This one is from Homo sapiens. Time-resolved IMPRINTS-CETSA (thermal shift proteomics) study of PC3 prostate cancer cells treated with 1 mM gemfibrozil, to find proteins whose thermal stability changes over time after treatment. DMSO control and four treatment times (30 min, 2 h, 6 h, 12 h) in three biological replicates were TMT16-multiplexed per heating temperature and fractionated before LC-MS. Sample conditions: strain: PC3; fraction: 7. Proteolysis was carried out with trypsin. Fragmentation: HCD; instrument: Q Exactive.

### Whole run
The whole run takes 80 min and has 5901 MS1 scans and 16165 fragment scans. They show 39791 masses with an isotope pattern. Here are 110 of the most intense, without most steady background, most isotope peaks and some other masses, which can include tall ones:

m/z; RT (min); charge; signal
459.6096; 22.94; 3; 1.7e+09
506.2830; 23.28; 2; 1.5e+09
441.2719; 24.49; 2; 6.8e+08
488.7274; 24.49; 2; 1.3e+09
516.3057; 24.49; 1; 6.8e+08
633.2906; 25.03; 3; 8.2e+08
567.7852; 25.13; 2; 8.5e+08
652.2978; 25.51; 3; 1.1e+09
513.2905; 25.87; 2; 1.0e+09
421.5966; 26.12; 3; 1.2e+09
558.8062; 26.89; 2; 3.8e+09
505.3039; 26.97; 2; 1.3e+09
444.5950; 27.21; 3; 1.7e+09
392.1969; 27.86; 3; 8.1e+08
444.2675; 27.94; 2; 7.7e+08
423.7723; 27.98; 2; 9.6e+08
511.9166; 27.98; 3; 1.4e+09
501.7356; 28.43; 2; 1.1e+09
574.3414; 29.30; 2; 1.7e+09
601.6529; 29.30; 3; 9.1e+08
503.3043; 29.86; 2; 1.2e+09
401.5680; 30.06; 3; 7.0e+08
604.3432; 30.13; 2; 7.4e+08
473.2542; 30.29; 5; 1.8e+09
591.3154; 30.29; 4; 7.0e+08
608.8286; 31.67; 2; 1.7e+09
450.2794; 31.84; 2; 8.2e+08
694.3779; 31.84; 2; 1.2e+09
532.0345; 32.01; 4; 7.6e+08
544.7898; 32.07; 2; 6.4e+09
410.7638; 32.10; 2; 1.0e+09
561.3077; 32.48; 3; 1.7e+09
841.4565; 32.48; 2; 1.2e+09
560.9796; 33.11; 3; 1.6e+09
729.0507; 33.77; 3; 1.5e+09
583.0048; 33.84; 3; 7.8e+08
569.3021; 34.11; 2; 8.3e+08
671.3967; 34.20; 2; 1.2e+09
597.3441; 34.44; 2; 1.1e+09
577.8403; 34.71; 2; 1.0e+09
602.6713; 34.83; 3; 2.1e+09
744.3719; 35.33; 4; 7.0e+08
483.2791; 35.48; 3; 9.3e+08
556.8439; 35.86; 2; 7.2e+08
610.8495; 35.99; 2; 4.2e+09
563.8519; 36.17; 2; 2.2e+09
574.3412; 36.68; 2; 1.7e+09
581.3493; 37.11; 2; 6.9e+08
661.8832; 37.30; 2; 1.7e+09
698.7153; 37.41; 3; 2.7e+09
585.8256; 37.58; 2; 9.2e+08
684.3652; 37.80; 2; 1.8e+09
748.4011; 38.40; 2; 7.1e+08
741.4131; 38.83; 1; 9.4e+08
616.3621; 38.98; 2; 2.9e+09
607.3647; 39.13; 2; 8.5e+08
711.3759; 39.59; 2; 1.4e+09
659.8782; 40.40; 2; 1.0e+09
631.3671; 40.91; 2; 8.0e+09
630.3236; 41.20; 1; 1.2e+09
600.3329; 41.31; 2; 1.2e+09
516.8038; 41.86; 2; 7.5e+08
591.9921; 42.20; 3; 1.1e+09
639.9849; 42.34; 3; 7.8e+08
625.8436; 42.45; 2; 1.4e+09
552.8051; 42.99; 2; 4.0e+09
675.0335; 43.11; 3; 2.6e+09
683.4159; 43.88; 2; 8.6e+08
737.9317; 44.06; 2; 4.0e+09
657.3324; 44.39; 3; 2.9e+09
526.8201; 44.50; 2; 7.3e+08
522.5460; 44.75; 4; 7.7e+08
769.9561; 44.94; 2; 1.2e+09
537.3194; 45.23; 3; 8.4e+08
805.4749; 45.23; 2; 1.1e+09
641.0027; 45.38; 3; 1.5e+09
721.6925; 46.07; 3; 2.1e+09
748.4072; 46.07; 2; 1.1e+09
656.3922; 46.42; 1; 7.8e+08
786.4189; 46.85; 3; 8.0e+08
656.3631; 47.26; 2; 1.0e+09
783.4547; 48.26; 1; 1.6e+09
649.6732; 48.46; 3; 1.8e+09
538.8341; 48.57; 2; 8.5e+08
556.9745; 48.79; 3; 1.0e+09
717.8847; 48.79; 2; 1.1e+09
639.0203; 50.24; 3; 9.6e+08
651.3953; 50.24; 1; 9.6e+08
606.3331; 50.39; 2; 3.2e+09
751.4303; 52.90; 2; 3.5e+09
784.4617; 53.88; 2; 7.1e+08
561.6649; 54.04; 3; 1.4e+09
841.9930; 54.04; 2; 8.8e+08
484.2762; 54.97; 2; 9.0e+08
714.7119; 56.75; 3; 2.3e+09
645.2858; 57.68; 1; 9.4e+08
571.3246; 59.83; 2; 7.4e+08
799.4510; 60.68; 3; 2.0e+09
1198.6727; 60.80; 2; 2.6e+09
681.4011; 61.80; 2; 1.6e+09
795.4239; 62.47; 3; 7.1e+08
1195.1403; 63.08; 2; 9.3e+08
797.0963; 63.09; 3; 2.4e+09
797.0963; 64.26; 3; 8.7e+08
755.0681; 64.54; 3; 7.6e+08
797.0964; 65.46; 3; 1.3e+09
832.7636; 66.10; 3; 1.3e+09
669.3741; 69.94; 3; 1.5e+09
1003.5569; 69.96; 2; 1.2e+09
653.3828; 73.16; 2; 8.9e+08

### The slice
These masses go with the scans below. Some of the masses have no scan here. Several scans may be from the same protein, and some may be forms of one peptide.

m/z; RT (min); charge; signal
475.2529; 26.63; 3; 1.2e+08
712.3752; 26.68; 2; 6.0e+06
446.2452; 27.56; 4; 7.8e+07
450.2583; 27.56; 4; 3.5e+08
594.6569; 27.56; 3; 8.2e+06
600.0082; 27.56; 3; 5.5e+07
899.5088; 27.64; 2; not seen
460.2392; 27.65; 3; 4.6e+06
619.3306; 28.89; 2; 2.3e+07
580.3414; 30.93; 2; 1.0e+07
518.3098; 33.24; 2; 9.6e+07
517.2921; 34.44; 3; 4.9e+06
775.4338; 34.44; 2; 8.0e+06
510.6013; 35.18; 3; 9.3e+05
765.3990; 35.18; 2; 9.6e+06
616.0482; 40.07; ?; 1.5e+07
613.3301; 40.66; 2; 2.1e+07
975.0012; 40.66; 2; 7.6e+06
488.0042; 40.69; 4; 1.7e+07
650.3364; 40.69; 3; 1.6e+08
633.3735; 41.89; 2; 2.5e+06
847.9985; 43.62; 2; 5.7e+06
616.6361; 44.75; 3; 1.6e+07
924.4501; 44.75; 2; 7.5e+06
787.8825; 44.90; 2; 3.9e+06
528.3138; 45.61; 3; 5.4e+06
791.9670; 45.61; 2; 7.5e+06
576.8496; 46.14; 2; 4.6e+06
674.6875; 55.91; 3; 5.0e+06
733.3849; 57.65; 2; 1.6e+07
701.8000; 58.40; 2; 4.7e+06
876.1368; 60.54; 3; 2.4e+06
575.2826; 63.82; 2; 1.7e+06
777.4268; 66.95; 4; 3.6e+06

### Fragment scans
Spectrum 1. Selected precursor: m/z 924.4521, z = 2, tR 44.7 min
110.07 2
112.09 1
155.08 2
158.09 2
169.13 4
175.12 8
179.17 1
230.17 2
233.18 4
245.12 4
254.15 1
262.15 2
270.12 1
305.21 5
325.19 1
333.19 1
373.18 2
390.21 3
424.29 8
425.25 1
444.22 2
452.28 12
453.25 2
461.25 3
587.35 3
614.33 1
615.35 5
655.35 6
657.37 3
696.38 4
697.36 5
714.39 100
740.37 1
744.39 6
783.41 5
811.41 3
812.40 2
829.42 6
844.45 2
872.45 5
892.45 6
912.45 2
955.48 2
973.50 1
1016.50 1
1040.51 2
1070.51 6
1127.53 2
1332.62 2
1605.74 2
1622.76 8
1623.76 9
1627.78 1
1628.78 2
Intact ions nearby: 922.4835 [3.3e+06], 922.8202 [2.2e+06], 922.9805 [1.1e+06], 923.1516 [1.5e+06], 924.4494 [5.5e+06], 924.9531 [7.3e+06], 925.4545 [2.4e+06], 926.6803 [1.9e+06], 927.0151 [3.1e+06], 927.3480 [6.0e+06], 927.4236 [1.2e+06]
Fragment annotation:
175.12: y1
262.15: y2
333.19: y3
390.21: y4
461.25: y5
657.37: y7
714.39: y8
829.42: y9
452.28: b1
615.35: b2
744.39: b3
872.45: b4
158.09: y1-NH3
245.12: y2-NH3
373.18: y4-NH3
444.22: y5-NH3
696.38: y8-H2O
697.36: y8-NH3
811.41: y9-H2O
912.45: y10-CH4SO
1040.51: y11-CH4SO
1332.62: y13-CH4SO
955.48: b5-CH4SO
1070.51: b6-CH4SO
1127.53: b7-CH4SO
424.29: a1
587.35: a2
844.45: a4
892.45: p-CH4SO²⁺
155.08: int. GP
254.15: int. GPV
325.19: int. GPVA
112.09: imm(R-NH3)
305.21: tag ion
Call: [+304.2071]-FYEQM[+15.9949]N[+0.9840]GPVAGASR [99%]
Source protein: Elongation factor 1-delta (EEF1D, P29692)

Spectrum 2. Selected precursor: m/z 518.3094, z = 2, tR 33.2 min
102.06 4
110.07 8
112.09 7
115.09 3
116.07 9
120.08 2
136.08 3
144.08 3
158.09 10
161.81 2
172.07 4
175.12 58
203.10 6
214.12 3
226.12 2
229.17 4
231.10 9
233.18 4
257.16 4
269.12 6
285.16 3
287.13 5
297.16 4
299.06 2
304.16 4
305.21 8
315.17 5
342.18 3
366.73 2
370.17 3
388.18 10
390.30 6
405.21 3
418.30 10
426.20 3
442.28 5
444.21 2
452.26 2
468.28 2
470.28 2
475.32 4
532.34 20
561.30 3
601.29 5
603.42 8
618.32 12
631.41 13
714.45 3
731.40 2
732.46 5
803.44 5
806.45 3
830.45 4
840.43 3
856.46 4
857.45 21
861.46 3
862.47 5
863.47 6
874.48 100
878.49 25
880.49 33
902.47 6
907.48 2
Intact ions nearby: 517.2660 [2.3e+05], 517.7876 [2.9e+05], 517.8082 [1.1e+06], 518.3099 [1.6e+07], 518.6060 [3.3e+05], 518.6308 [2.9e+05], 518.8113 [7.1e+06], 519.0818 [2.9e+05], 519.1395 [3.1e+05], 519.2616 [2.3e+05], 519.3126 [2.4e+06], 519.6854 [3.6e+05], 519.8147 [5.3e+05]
Fragment annotation:
175.12: y1
304.16: y2
405.21: y3
561.30: y5
618.32: y6
418.30: b1
475.32: b2
532.34: b3
631.41: b4
732.46: b5
158.09: y1-NH3
287.13: y2-NH3
388.18: y3-NH3
601.29: y6-NH3
714.45: b5-H2O
390.30: a1
603.42: a4
214.12: int. GGV
315.17: int. GGVT
102.06: imm(E)
112.09: imm(R-NH3)
305.21: tag ion
Call: [+304.2071]-IGGVTER [99%]
Source protein: Fumarate hydratase, mitochondrial (FH, P07954)

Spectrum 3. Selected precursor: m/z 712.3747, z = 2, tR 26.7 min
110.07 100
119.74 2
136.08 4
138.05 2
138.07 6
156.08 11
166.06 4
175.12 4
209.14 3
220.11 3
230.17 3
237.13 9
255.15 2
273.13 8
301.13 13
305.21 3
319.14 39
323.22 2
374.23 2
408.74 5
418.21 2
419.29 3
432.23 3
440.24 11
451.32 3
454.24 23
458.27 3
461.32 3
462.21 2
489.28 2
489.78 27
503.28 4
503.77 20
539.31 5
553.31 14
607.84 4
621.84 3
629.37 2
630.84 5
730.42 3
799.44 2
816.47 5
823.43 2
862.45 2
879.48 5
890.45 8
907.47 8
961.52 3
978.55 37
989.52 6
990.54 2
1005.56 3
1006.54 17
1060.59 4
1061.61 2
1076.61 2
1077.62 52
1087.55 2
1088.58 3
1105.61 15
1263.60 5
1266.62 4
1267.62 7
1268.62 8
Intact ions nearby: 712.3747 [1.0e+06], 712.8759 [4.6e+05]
Fragment annotation:
319.14: y2
418.21: y3
461.32: b1
374.23: b4²⁺
907.47: b5
454.24: b5²⁺
1006.54: b6
503.77: b6²⁺
1105.61: b7
553.31: b7²⁺
621.84: b8²⁺
301.13: y2-H2O
629.37: b3-NH3
730.42: b4-NH3
890.45: b5-NH3
989.52: b6-NH3
1088.58: b7-NH3
879.48: a5
978.55: a6
1077.62: a7
209.14: int. VH-CO
237.13: int. VH
110.07: imm(H)
136.08: imm(Y)
305.21: tag ion
Call: [+304.2071]-RGQTC[+57.0215]VVHY [99%]
Source protein: Peptidyl-prolyl cis-trans isomerase FKBP1A (FKBP1A, P62942)

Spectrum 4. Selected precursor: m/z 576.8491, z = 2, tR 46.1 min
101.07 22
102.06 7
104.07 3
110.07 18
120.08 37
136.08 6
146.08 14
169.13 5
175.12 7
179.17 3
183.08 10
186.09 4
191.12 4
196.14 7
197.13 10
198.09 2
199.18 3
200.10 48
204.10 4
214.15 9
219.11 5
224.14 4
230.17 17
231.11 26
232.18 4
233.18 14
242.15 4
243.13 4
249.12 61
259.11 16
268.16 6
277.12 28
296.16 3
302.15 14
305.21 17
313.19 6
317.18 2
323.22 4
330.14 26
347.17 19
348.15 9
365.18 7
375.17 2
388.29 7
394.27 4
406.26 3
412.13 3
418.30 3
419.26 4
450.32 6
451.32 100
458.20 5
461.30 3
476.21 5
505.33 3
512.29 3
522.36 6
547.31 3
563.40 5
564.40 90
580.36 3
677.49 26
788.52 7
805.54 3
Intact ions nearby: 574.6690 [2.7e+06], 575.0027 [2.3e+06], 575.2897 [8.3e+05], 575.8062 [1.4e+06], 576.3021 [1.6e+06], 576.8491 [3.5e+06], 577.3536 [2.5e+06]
Fragment annotation:
451.32: y1
564.40: y2
677.49: y3
805.54: y4
277.12: b2
348.15: b3
476.21: b4
788.52: y4-NH3
259.11: b2-H2O
330.14: b3-H2O
458.20: b4-H2O
102.06: a1
249.12: a2
191.12: int. FA-CO
200.10: int. AQ
214.15: int. QI-CO
219.11: int. FA
242.15: int. QI
313.19: int. AQI
347.17: int. FAQ
101.07: imm(Q)
120.08: imm(F)
305.21: tag ion
Call: EFAQIIK[+304.2071] [98%]
Source protein: Fumarate hydratase, mitochondrial (FH, P07954) (or a close relative)

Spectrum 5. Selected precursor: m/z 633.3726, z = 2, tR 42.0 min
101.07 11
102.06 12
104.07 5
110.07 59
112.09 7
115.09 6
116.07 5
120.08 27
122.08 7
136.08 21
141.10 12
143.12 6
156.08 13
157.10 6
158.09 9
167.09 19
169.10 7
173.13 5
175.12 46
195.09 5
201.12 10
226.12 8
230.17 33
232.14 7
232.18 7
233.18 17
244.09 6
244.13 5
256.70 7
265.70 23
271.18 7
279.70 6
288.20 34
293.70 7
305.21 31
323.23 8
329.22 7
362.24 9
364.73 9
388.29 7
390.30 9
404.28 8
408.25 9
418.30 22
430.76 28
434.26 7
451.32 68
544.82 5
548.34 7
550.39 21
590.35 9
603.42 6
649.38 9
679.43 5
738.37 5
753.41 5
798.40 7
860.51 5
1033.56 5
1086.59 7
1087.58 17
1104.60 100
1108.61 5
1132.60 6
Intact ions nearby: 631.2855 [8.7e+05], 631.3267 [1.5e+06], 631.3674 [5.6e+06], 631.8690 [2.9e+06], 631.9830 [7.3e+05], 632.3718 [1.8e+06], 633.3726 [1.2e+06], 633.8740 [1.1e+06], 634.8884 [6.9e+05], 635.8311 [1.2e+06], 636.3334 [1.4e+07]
Fragment annotation:
175.12: y1
288.20: y2
362.24: b1
548.34: b3
649.38: b4
158.09: y1-NH3
271.18: y2-NH3
244.13: y4-NH3²⁺
102.06: imm(E)
112.09: imm(R-NH3)
305.21: tag ion
Call: [+304.2071]-GSVTLSEIR [90%]
Source protein: Anillin (ANLN, Q9NQW6)

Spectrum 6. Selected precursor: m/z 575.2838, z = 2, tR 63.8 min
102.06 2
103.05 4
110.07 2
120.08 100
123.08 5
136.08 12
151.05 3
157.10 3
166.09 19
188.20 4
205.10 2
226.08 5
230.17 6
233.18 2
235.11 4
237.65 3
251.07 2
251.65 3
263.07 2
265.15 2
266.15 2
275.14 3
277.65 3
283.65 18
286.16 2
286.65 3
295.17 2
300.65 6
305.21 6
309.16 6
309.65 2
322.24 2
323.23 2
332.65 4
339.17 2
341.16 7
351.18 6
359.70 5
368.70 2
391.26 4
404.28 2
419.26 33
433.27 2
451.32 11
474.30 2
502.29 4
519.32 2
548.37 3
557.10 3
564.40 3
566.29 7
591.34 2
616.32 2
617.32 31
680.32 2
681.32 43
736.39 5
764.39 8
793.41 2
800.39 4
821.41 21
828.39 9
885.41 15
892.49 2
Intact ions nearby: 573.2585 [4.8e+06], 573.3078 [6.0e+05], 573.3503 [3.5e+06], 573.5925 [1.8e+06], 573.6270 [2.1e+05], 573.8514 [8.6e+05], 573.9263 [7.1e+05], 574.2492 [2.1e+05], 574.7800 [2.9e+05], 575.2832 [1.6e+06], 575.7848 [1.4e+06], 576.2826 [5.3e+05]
Fragment annotation:
166.09: y1
265.15: y2
419.26: b1
566.29: b2
681.32: b3
828.39: b4
885.41: b5
502.29: b2-CH4SO
617.32: b3-CH4SO
764.39: b4-CH4SO
821.41: b5-CH4SO
391.26: a1
800.39: a4
157.10: int. GV
205.10: int. FG
263.07: int. M[+15.9949]D
120.08: imm(F)
305.21: tag ion
Call: [+304.2071]-NM[+15.9949]DFGVF [99%]
Source protein: Acid ceramidase (ASAH1, Q13510)

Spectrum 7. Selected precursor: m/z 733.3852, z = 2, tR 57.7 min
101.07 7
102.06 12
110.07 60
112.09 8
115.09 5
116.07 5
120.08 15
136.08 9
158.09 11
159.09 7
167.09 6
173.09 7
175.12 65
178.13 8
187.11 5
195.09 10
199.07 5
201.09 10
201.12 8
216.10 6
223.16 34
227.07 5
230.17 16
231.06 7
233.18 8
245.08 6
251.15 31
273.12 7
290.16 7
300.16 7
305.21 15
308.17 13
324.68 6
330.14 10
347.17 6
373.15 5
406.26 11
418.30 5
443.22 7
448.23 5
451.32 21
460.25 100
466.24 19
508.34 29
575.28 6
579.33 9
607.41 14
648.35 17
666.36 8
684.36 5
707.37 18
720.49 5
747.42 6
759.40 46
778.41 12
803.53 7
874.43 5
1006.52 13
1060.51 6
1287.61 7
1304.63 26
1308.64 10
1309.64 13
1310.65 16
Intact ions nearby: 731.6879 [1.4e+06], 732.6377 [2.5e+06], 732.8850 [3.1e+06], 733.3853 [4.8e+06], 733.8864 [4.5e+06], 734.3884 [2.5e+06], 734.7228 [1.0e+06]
Fragment annotation:
175.12: y1
347.17: y3
460.25: y4
575.28: y5
759.40: y7
874.43: y8
1060.51: y9
406.26: b1
707.37: b3
778.41: b4
1006.52: b6
158.09: y1-NH3
273.12: y2-NH3
330.14: y3-NH3
443.22: y4-NH3
300.16: int. DAL
373.15: int. WDA
112.09: imm(R-NH3)
159.09: imm(W)
305.21: tag ion
Call: [+304.2071]-TWDALDLGDR [99%]
Source protein: Glycylpeptide N-tetradecanoyltransferase 1 (NMT1, P30419)

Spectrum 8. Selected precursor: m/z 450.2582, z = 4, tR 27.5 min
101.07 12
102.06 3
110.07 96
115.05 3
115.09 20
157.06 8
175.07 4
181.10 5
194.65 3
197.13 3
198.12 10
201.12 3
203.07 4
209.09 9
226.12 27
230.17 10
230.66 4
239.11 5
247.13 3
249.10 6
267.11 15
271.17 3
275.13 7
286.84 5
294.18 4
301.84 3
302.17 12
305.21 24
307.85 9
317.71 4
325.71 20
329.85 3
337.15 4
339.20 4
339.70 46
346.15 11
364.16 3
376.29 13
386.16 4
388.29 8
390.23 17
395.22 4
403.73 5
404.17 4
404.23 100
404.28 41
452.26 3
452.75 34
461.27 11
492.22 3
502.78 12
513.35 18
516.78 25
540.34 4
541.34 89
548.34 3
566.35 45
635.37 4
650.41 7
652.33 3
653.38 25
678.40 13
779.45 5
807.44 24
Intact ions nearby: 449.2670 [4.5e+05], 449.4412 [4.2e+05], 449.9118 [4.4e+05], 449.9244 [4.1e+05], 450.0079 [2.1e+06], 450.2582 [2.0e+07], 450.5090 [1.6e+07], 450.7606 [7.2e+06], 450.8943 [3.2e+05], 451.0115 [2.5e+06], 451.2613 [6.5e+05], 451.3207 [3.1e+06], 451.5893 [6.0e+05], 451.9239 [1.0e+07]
Fragment annotation:
566.35: y2
653.38: y3
404.28: b1
541.34: b2
271.17: b2²⁺
678.40: b3
339.70: b3²⁺
807.44: b4
404.23: b4²⁺
452.75: b5²⁺
302.17: b5³⁺
516.78: b6²⁺
548.34: y2-H2O
635.37: y3-H2O
395.22: b4-H2O²⁺
376.29: a1
513.35: a2
650.41: a3
779.45: a4
175.07: int. SD-CO
198.12: int. PQ-CO
201.12: int. LS
203.07: int. SD
226.12: int. PQ
239.11: int. HE-CO
247.13: int. HH-CO
249.10: int. HE-H2O
267.11: int. HE
275.13: int. HH
339.20: int. PQL
346.15: int. HEP-H2O
364.16: int. HEP
386.16: int. HHE-H2O
404.17: int. HHE
492.22: int. HEPQ
101.07: imm(Q)
102.06: imm(E)
110.07: imm(H)
305.21: tag ion
Call: [+304.2071]-VHHEPQLSDK[+304.2071] [99%]
Source protein: Calumenin (CALU, O43852)

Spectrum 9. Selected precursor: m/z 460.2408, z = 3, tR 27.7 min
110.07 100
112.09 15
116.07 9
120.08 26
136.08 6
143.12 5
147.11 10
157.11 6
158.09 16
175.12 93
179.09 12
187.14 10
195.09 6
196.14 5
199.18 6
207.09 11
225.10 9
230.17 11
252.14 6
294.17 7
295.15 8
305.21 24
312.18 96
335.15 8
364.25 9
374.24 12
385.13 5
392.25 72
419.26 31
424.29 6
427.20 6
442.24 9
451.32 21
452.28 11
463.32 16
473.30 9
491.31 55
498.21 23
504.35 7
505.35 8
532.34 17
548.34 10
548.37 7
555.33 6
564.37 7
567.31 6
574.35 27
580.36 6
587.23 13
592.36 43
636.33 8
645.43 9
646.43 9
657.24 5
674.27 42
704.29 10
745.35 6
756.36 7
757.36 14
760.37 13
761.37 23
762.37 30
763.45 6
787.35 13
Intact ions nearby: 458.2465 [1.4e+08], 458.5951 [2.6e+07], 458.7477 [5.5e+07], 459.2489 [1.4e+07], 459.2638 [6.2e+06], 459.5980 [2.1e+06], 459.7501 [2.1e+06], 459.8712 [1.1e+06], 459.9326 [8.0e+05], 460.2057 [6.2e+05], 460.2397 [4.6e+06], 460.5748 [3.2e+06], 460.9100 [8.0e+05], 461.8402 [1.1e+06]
Fragment annotation:
175.12: y1
312.18: y2
427.20: y3
587.23: y4
674.27: y5
787.35: y6
392.25: b1
491.31: b2
592.36: b3
157.11: y1-H2O
158.09: y1-NH3
294.17: y2-H2O
295.15: y2-NH3
657.24: y5-NH3
473.30: b2-H2O
574.35: b3-H2O
364.25: a1
463.32: a2
564.37: a3
110.07: imm(H)
112.09: imm(R-NH3)
305.21: tag ion
Call: [+304.2071]-SVTLSC[+57.0215]DHR [99%]
Source protein: Dihydrolipoyllysine-residue acetyltransferase component of pyruvate dehydrogenase complex, mitochondrial (DLAT, P10515)

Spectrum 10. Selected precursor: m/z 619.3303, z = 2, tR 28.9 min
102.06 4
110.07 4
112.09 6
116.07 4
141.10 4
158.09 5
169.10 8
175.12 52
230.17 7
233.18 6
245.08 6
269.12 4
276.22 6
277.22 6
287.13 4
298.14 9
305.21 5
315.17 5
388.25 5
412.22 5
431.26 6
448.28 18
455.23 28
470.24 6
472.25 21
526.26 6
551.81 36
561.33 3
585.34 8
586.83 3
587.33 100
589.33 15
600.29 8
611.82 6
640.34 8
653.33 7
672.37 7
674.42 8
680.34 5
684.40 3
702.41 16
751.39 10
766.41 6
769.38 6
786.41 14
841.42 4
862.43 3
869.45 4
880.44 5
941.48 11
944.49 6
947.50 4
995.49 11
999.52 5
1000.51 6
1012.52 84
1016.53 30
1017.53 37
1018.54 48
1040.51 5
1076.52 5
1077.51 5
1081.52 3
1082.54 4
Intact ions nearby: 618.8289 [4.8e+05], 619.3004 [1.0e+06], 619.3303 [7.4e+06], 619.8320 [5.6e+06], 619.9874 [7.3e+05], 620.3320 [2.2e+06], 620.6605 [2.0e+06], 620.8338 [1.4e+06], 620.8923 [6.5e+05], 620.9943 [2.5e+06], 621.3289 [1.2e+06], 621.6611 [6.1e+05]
Fragment annotation:
175.12: y1
472.25: y4
585.34: y5
672.37: y6
786.41: y7
653.33: b3
766.41: b4
158.09: y1-NH3
287.13: y2-NH3
455.23: y4-NH3
769.38: y7-NH3
589.33: b3-CH4SO
702.41: b4-CH4SO
587.33: p-CH4SO²⁺
102.06: imm(E)
112.09: imm(R-NH3)
305.21: tag ion
Call: [+304.2071]-M[+15.9949]NSLPAER [99%]
Source protein: Glycylpeptide N-tetradecanoyltransferase 1 (NMT1, P30419)

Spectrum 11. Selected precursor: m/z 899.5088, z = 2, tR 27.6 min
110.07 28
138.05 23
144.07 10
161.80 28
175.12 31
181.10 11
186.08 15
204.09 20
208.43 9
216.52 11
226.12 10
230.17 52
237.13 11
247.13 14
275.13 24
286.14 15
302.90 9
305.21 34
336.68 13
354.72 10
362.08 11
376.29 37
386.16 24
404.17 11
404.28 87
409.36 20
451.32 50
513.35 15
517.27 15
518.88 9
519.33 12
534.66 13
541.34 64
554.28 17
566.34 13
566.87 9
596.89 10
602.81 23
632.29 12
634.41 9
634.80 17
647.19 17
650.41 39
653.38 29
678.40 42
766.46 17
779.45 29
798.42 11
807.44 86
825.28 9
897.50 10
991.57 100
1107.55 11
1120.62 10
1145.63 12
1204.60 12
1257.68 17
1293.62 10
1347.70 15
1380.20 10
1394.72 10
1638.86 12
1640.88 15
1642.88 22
The same neutral mass as scan 8, at another charge and at about the same time. Recurring here: scan 8's b1, b2, b3, b4, y2 and y3.
Fragment annotation:
451.32: y1
566.34: y2
653.38: y3
766.46: y4
991.57: y6
1120.62: y7
1257.68: y8
404.28: b1
541.34: b2
678.40: b3
807.44: b4
1145.63: b7
1347.70: b9
376.29: a1
513.35: a2
650.41: a3
779.45: a4
226.12: int. PQ
247.13: int. HH-CO
275.13: int. HH
386.16: int. HHE-H2O
404.17: int. HHE
110.07: imm(H)
305.21: tag ion
Call: [+304.2071]-VHHEPQLSDK[+304.2071] [99%]
Source protein: Calumenin (CALU, O43852)

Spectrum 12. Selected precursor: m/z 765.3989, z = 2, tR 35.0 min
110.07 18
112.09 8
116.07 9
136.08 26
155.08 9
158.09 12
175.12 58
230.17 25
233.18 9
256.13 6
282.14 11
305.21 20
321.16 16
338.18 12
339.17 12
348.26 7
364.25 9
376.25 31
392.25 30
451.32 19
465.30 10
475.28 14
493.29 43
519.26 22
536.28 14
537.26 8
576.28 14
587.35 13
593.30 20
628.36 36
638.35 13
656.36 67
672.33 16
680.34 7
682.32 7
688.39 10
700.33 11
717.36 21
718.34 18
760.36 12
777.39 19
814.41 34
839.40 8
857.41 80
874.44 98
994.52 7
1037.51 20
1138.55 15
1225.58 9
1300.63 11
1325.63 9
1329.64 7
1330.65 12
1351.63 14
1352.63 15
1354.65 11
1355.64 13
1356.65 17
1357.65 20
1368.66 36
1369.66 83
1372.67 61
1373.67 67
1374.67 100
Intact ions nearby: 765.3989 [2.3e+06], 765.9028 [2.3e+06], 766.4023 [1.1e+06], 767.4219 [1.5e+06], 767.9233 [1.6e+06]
Fragment annotation:
175.12: y1
338.18: y2
536.28: y4
593.30: y5
680.34: y6
777.39: y7
874.44: y8
1037.51: y9
519.26: y9²⁺
1138.55: y10
392.25: b1
493.29: b2
656.36: b3
994.52: b7
158.09: y1-NH3
321.16: y2-NH3
576.28: y5-NH3
760.36: y7-NH3
857.41: y8-NH3
475.28: b2-H2O
638.35: b3-H2O
364.25: a1
465.30: a2
628.36: a3
155.08: int. GP
256.13: int. GPT
282.14: int. PPS
339.17: int. PPSG
537.26: int. PPSGPT
112.09: imm(R-NH3)
136.08: imm(Y)
305.21: tag ion
Call: [+304.2071]-STYPPSGPTYR [99%]
Source protein: Acid ceramidase (ASAH1, Q13510)

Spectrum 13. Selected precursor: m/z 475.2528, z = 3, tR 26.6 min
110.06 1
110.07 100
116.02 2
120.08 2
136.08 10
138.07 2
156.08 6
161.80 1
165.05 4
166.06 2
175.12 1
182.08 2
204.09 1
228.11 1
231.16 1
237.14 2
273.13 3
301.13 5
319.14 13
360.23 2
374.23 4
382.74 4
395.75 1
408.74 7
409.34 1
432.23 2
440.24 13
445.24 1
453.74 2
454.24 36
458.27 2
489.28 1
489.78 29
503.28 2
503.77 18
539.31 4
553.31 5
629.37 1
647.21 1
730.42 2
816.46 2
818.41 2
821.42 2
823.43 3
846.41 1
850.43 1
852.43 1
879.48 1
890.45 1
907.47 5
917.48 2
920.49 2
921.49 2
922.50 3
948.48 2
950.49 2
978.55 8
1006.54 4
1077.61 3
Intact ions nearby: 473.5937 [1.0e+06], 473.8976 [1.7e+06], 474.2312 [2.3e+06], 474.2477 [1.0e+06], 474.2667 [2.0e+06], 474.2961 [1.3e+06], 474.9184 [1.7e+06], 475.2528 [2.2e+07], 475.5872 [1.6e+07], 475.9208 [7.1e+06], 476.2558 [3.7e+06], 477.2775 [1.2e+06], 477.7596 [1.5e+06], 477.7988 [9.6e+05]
The same neutral mass as scan 3, in a different charge state and at about the same time. The peaks in common include scan 3's b4²⁺, b5, b5²⁺, b6, b6²⁺, b7²⁺ and y2.
Fragment annotation:
182.08: y1
319.14: y2
231.16: b1²⁺
374.23: b4²⁺
907.47: b5
454.24: b5²⁺
1006.54: b6
503.77: b6²⁺
553.31: b7²⁺
301.13: y2-H2O
629.37: b3-NH3
730.42: b4-NH3
890.45: b5-NH3
445.24: b5-H2O²⁺
879.48: a5
978.55: a6
237.14: int. VH
110.07: imm(H)
136.08: imm(Y)
Call: [+304.2071]-RGQTC[+57.0215]VVHY [99%]
Source protein: Peptidyl-prolyl cis-trans isomerase FKBP1A (FKBP1A, P62942)

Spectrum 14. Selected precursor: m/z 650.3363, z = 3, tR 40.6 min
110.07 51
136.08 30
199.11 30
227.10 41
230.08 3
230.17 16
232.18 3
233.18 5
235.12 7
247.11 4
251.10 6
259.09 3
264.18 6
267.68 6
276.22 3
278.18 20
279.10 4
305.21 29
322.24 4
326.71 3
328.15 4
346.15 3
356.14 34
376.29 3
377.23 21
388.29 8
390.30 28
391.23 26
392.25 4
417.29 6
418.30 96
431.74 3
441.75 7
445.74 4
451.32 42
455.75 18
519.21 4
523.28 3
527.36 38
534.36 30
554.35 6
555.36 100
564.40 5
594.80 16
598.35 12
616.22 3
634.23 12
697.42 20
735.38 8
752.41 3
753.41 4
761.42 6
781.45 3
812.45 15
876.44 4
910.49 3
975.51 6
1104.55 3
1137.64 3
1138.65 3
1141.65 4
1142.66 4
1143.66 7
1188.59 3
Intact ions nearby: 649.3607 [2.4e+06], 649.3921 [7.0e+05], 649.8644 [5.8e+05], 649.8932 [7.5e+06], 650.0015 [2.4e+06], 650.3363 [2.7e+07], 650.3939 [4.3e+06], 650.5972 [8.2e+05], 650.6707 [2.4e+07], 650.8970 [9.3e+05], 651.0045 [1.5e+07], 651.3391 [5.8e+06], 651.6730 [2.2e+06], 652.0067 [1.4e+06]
Fragment annotation:
451.32: y1
598.35: y2
761.42: y3
876.44: y4
418.30: b1
555.36: b2
278.18: b2²⁺
326.71: b3²⁺
781.45: b4
391.23: b4²⁺
910.49: b5
455.75: b5²⁺
1188.59: b7
594.80: b7²⁺
534.36: y2-CH4SO
697.42: y3-CH4SO
812.45: y4-CH4SO
975.51: y5-CH4SO
1104.55: y6-CH4SO
390.30: a1
527.36: a2
199.11: int. PE-CO
227.10: int. PE
235.12: int. HP
251.10: int. YD-CO
259.09: int. EE
279.10: int. YD
356.14: int. PEE
519.21: int. PEEY
634.23: int. PEEYD
110.07: imm(H)
136.08: imm(Y)
305.21: tag ion
Call: [+304.2071]-LHPEEYDYM[+15.9949]K[+304.2071] [99%]
Source protein: Calumenin (CALU, O43852)

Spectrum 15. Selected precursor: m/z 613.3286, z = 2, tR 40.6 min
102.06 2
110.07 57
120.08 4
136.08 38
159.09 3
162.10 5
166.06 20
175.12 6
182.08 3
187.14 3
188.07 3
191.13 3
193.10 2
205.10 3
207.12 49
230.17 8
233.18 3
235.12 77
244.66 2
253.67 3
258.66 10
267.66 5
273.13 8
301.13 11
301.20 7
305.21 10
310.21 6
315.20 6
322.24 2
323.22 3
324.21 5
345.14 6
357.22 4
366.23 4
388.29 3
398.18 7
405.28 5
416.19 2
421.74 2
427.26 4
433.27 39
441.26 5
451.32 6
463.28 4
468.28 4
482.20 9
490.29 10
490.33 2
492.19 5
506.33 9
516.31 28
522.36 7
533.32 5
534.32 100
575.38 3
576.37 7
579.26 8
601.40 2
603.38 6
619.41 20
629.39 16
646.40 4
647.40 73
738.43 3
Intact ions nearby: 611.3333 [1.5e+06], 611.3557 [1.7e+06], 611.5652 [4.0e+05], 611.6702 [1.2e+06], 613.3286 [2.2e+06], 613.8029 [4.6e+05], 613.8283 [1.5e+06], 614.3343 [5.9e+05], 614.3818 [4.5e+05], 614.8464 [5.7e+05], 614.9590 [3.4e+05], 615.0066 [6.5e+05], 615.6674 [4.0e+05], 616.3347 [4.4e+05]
Fragment annotation:
182.08: y1
345.14: y2
482.20: y3
579.26: y4
433.27: b1
534.32: b2
647.40: b3
441.26: b5²⁺
516.31: b2-H2O
629.39: b3-H2O
405.28: a1
506.33: a2
619.41: a3
207.12: int. PH-CO
235.12: int. PH
273.13: int. HY-CO
301.13: int. HY
398.18: int. PHY
110.07: imm(H)
136.08: imm(Y)
305.21: tag ion
Call: [+304.2071]-QTIPHYY [98%]
Source protein: Dihydrolipoyllysine-residue acetyltransferase component of pyruvate dehydrogenase complex, mitochondrial (DLAT, P10515)

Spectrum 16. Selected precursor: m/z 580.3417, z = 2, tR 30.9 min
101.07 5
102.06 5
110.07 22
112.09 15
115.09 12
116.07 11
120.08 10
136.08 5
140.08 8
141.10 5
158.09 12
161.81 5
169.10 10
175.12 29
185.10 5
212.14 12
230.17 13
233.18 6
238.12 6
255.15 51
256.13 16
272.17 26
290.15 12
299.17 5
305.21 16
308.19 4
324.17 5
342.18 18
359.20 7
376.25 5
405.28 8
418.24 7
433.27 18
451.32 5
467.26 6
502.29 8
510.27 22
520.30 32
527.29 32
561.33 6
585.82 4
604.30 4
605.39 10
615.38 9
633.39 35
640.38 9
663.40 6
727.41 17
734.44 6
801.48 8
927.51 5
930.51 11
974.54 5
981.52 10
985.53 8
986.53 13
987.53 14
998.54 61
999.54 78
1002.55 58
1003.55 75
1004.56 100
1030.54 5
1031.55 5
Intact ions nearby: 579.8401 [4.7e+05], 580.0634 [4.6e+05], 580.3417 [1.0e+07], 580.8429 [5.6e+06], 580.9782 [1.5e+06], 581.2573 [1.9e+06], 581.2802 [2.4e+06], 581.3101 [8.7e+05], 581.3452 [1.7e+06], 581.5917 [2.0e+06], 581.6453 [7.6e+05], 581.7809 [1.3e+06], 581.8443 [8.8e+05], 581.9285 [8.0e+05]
Fragment annotation:
175.12: y1
272.17: y2
359.20: y3
527.29: y5
640.38: y6
727.41: y7
433.27: b1
520.30: b2
633.39: b3
801.48: b5
158.09: y1-NH3
255.15: y2-NH3
342.18: y3-NH3
510.27: y5-NH3
502.29: b2-H2O
615.38: b3-H2O
405.28: a1
605.39: a3
238.12: int. PAS-H2O
256.13: int. PAS
101.07: imm(Q)
112.09: imm(R-NH3)
305.21: tag ion
Call: [+304.2071]-QSLPASPR [99%]
Source protein: MAP7 domain-containing protein 1 (MAP7D1, Q3KQU3)

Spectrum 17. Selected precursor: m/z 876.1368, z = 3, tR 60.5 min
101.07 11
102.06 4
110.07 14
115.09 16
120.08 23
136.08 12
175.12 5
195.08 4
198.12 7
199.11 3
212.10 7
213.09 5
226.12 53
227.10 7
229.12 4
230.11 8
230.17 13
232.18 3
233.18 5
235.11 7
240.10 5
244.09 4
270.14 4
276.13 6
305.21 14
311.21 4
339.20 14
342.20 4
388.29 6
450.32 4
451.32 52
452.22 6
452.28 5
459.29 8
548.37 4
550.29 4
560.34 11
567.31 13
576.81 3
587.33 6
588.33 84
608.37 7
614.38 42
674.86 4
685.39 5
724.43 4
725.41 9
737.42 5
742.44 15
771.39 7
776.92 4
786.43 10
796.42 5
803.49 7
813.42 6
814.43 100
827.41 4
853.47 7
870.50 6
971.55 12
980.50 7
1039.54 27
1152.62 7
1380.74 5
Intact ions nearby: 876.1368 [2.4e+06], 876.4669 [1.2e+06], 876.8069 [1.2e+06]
Fragment annotation:
451.32: y1
614.38: y2
742.44: y3
870.50: y4
971.55: y5
459.29: b2
588.33: b3
685.39: b4
814.43: b5
1039.54: b7
1152.62: b8
1380.74: b10
724.43: y3-H2O
725.41: y3-NH3
853.47: y4-NH3
796.42: b5-H2O
560.34: a3
786.43: a5
198.12: int. PQ-CO
199.11: int. EP-CO
212.10: int. QT-H2O
226.12: int. PQ
227.10: int. EP
229.12: int. LD
230.11: int. QT
276.13: int. FQ
339.20: int. PQI
342.20: int. ILD
452.22: int. PEPQ
452.28: int. PQIL
567.31: int. PQILD
101.07: imm(Q)
102.06: imm(E)
120.08: imm(F)
136.08: imm(Y)
305.21: tag ion
Call: [+304.2071]-PGEPEPQILDFQTQQYK[+304.2071] [99%]
Source protein: Peroxisomal acyl-coenzyme A oxidase 1 (ACOX1, Q15067)

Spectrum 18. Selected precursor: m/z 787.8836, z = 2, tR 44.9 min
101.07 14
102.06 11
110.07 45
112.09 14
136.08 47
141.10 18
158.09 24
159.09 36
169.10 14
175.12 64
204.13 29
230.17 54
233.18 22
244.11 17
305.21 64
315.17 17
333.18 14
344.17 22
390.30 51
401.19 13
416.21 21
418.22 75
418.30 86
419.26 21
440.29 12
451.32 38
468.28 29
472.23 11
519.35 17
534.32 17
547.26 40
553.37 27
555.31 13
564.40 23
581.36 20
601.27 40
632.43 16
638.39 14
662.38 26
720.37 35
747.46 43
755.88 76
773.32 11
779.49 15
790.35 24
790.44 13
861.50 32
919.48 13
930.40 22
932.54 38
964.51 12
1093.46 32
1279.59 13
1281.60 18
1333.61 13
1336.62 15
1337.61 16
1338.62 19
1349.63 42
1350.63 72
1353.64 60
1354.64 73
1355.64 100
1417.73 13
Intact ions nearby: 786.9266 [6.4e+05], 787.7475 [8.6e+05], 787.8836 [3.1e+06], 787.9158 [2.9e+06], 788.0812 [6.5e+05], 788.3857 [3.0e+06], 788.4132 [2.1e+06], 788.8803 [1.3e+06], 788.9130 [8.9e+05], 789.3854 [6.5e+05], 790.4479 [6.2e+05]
Fragment annotation:
175.12: y1
418.22: y3
547.26: y4
790.35: y6
418.30: b1
581.36: b2
638.39: b3
158.09: y1-NH3
344.17: y2-NH3
401.19: y3-NH3
773.32: y6-NH3
930.40: y8-CH4SO
964.51: b6-CH4SO
390.30: a1
553.37: a2
755.88: p-CH4SO²⁺
102.06: imm(E)
112.09: imm(R-NH3)
136.08: imm(Y)
159.09: imm(W)
305.21: tag ion
Call: [+304.2071]-LYGM[+15.9949]NEEGWR [99%]
Source protein: Procathepsin L (CTSL, P07711)

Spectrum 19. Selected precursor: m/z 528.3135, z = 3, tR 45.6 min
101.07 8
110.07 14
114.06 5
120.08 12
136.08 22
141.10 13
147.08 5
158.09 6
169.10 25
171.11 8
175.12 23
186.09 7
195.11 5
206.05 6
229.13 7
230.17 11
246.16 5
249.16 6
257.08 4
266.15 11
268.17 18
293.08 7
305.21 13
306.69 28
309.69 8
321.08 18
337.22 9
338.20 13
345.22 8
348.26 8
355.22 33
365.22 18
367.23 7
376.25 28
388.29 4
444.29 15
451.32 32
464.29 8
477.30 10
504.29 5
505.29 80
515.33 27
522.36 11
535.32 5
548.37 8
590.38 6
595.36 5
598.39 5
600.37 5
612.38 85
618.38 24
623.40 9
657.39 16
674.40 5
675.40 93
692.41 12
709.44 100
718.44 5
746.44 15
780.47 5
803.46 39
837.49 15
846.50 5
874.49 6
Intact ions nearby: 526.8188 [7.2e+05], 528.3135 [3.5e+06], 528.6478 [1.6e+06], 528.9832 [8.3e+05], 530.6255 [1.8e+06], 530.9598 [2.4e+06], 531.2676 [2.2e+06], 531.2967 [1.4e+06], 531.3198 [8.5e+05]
Fragment annotation:
175.12: y1
246.16: y2
345.22: y3
444.29: y4
515.33: y5
612.38: y6
306.69: y6²⁺
709.44: y7
355.22: y7²⁺
780.47: y8
837.49: y9
376.25: b1
505.29: b2
618.38: b3
675.40: b4
746.44: b5
803.46: b6
874.49: b7
158.09: y1-NH3
229.13: y2-NH3
595.36: y6-NH3
692.41: y7-NH3
600.37: b3-H2O
657.39: b4-H2O
348.26: a1
477.30: a2
590.38: a3
718.44: a5
846.50: a7
141.10: int. AP-CO
169.10: int. AP
171.11: int. LG
186.09: int. GAG
195.11: int. PP
266.15: int. APP
268.17: int. PAV
365.22: int. PPAV
367.23: int. PAVV
464.29: int. PPAVV
535.32: int. PPAVVA
305.21: tag ion
Call: [+304.2071]-AELGAGAPPAVVAR [99%]
Source protein: MAP7 domain-containing protein 1 (MAP7D1, Q3KQU3)

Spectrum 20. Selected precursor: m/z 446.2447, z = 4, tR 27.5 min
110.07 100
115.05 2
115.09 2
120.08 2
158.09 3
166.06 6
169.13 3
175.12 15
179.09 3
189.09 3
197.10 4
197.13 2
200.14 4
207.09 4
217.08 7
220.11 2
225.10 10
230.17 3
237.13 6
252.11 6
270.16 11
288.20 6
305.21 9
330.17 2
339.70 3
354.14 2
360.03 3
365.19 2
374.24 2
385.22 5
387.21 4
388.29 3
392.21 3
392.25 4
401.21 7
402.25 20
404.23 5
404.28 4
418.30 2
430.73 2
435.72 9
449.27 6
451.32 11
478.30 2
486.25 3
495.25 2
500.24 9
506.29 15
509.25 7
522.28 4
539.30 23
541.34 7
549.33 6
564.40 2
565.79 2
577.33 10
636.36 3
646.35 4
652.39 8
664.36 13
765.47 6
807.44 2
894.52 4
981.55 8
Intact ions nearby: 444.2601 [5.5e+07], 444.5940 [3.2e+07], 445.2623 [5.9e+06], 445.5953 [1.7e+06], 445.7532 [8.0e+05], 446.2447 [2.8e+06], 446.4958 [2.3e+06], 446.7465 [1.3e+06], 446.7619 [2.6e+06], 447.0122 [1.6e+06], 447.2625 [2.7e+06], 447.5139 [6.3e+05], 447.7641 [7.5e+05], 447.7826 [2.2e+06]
Fragment annotation:
175.12: y1
288.20: y2
402.25: y3
539.30: y4
270.16: y4²⁺
652.39: y5
765.47: y6
894.52: y7
981.55: y8
392.25: b1
449.27: b2
506.29: b3
577.33: b4
664.36: b5
401.21: b6²⁺
509.25: b8²⁺
565.79: b9²⁺
158.09: y1-NH3
385.22: y3-NH3
522.28: y4-NH3
646.35: b5-H2O
392.21: b6-H2O²⁺
435.72: b7-H2O²⁺
500.24: b8-H2O²⁺
478.30: a3
549.33: a4
636.36: a5
189.09: int. SE-CO
197.10: int. SH-CO
207.09: int. SH-H2O
217.08: int. SE
225.10: int. SH
252.11: int. HN
330.17: int. SEL
354.14: int. HSE
365.19: int. IHN
110.07: imm(H)
305.21: tag ion
Call: [+304.2071]-SGGASHSELIHNLR [99%]
Source protein: Protein-L-isoaspartate(D-aspartate) O-methyltransferase (PCMT1, P22061)

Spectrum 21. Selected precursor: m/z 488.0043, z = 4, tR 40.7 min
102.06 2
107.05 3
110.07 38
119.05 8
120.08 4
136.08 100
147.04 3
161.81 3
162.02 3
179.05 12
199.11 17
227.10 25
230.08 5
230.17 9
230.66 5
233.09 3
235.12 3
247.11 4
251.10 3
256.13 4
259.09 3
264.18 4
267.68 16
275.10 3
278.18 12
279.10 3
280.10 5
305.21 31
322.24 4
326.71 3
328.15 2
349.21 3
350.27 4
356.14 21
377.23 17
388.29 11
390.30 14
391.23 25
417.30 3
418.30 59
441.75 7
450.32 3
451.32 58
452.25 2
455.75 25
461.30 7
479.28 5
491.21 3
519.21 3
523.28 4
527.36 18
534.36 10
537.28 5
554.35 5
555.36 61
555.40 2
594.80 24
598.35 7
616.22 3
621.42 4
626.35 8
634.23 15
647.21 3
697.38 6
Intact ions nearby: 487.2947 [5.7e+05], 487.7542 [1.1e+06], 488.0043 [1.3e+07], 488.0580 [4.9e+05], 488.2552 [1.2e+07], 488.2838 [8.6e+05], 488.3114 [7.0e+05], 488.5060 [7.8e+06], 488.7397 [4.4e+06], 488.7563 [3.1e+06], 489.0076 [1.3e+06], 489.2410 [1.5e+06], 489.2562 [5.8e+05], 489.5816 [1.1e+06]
Same neutral mass as scan 14, at another charge and at about the same time. Shared peaks include scan 14's b2, b2²⁺, b3²⁺, b4²⁺, b5²⁺, b7²⁺, y1 and y2.
Fragment annotation:
451.32: y1
598.35: y2
418.30: b1
555.36: b2
278.18: b2²⁺
326.71: b3²⁺
391.23: b4²⁺
455.75: b5²⁺
537.28: b6²⁺
594.80: b7²⁺
534.36: y2-CH4SO
390.30: a1
527.36: a2
199.11: int. PE-CO
227.10: int. PE
235.12: int. HP
251.10: int. YD-CO
259.09: int. EE
279.10: int. YD
356.14: int. PEE
519.21: int. PEEY
634.23: int. PEEYD
102.06: imm(E)
110.07: imm(H)
136.08: imm(Y)
305.21: tag ion
Call: [+304.2071]-LHPEEYDYM[+15.9949]K[+304.2071] [99%]
Source protein: Calumenin (CALU, O43852)

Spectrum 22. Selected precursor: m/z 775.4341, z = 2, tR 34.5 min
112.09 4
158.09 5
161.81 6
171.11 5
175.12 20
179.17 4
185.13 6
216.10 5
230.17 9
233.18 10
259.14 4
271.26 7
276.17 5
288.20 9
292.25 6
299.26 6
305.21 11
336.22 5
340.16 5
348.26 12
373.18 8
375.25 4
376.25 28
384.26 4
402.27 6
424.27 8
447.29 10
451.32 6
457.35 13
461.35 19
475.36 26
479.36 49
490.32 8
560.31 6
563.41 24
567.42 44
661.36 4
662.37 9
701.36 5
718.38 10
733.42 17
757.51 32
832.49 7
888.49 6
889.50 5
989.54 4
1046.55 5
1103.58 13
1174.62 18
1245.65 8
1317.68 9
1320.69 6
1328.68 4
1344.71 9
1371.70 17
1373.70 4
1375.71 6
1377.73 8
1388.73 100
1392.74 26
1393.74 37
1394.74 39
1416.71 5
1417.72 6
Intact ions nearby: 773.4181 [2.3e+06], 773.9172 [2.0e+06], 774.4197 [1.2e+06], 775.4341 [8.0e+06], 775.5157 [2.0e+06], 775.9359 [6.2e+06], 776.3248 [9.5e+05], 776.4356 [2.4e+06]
Fragment annotation:
175.12: y1
276.17: y2
560.31: y5
661.36: y6
718.38: y7
888.49: y9
989.54: y10
1046.55: y11
1103.58: y12
1174.62: y13
376.25: b1
447.29: b2
662.37: b5
733.42: b6
832.49: b7
889.50: b8
158.09: y1-NH3
259.14: y2-NH3
373.18: y3-NH3
701.36: y7-NH3
348.26: a1
216.10: int. GGT
112.09: imm(R-NH3)
305.21: tag ion
Call: [+304.2071]-AAGGTAVGTGLNTR [99%]
Source protein: Fumarate hydratase, mitochondrial (FH, P07954)

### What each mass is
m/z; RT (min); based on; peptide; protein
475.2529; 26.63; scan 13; [+304.2071]-RGQTC[+57.0215]VVHY; FKBP1A
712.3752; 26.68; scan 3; [+304.2071]-RGQTC[+57.0215]VVHY; FKBP1A
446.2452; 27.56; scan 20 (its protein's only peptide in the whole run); [+304.2071]-SGGASHSELIHNLR; PCMT1 (rests on one peptide)
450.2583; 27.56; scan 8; [+304.2071]-VHHEPQLSDK[+304.2071]; CALU
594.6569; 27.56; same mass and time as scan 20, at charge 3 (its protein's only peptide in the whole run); [+304.2071]-SGGASHSELIHNLR; PCMT1 (rests on one peptide)
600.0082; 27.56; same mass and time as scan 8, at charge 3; [+304.2071]-VHHEPQLSDK[+304.2071]; CALU
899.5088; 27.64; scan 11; [+304.2071]-VHHEPQLSDK[+304.2071]; CALU
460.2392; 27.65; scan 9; [+304.2071]-SVTLSC[+57.0215]DHR; DLAT
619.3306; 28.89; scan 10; [+304.2071]-M[+15.9949]NSLPAER; NMT1
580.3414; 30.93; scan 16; [+304.2071]-QSLPASPR; MAP7D1
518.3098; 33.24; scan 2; [+304.2071]-IGGVTER; FH
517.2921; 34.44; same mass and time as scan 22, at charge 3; [+304.2071]-AAGGTAVGTGLNTR; FH
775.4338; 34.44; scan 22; [+304.2071]-AAGGTAVGTGLNTR; FH
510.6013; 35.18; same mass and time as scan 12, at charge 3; [+304.2071]-STYPPSGPTYR; ASAH1
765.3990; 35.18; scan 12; [+304.2071]-STYPPSGPTYR; ASAH1
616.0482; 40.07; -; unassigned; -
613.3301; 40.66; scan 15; [+304.2071]-QTIPHYY; DLAT
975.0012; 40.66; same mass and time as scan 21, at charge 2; [+304.2071]-LHPEEYDYM[+15.9949]K[+304.2071]; CALU
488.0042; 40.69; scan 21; [+304.2071]-LHPEEYDYM[+15.9949]K[+304.2071]; CALU
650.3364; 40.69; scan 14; [+304.2071]-LHPEEYDYM[+15.9949]K[+304.2071]; CALU
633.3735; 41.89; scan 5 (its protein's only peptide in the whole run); [+304.2071]-GSVTLSEIR; ANLN (rests on one peptide)
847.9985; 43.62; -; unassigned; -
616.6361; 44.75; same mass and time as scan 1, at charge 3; [+304.2071]-FYEQM[+15.9949]N[+0.9840]GPVAGASR; EEF1D
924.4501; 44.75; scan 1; [+304.2071]-FYEQM[+15.9949]N[+0.9840]GPVAGASR; EEF1D
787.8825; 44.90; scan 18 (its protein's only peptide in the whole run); [+304.2071]-LYGM[+15.9949]NEEGWR; CTSL (rests on one peptide)
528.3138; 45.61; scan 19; [+304.2071]-AELGAGAPPAVVAR; MAP7D1
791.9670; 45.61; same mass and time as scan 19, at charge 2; [+304.2071]-AELGAGAPPAVVAR; MAP7D1
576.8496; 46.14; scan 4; EFAQIIK[+304.2071]; FH (or a close relative)
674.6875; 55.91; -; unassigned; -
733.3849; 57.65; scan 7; [+304.2071]-TWDALDLGDR; NMT1
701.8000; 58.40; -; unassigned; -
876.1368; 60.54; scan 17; [+304.2071]-PGEPEPQILDFQTQQYK[+304.2071]; ACOX1
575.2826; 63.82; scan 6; [+304.2071]-NM[+15.9949]DFGVF; ASAH1
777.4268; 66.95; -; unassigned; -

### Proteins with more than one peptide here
- Scans 2, 4 and 22: 3 peptides of Fumarate hydratase, mitochondrial (FH, P07954). These scans cover residues 81-87, 224-230 and 273-286 of its 510 residues. 1 of the peptides could also come from a close relative.
- Scans 6 and 12: 2 peptides of Acid ceramidase (ASAH1, Q13510). These scans cover residues 34-44 and 160-166 of its 395 residues.
- Scans 7 and 10: 2 peptides of Glycylpeptide N-tetradecanoyltransferase 1 (NMT1, P30419). These scans cover residues 81-88 and 157-166 of its 496 residues.
- Scans 8, 11, 14 and 21: 2 peptides of Calumenin (CALU, O43852). These scans cover residues 28-37 and 180-189 of its 315 residues.
- Scans 9 and 15: 2 peptides of Dihydrolipoyllysine-residue acetyltransferase component of pyruvate dehydrogenase complex, mitochondrial (DLAT, P10515). These scans cover residues 441-447 and 613-621 of its 647 residues.
- Scans 16 and 19: 2 peptides of MAP7 domain-containing protein 1 (MAP7D1, Q3KQU3). These scans cover residues 7-20 and 441-448 of its 841 residues.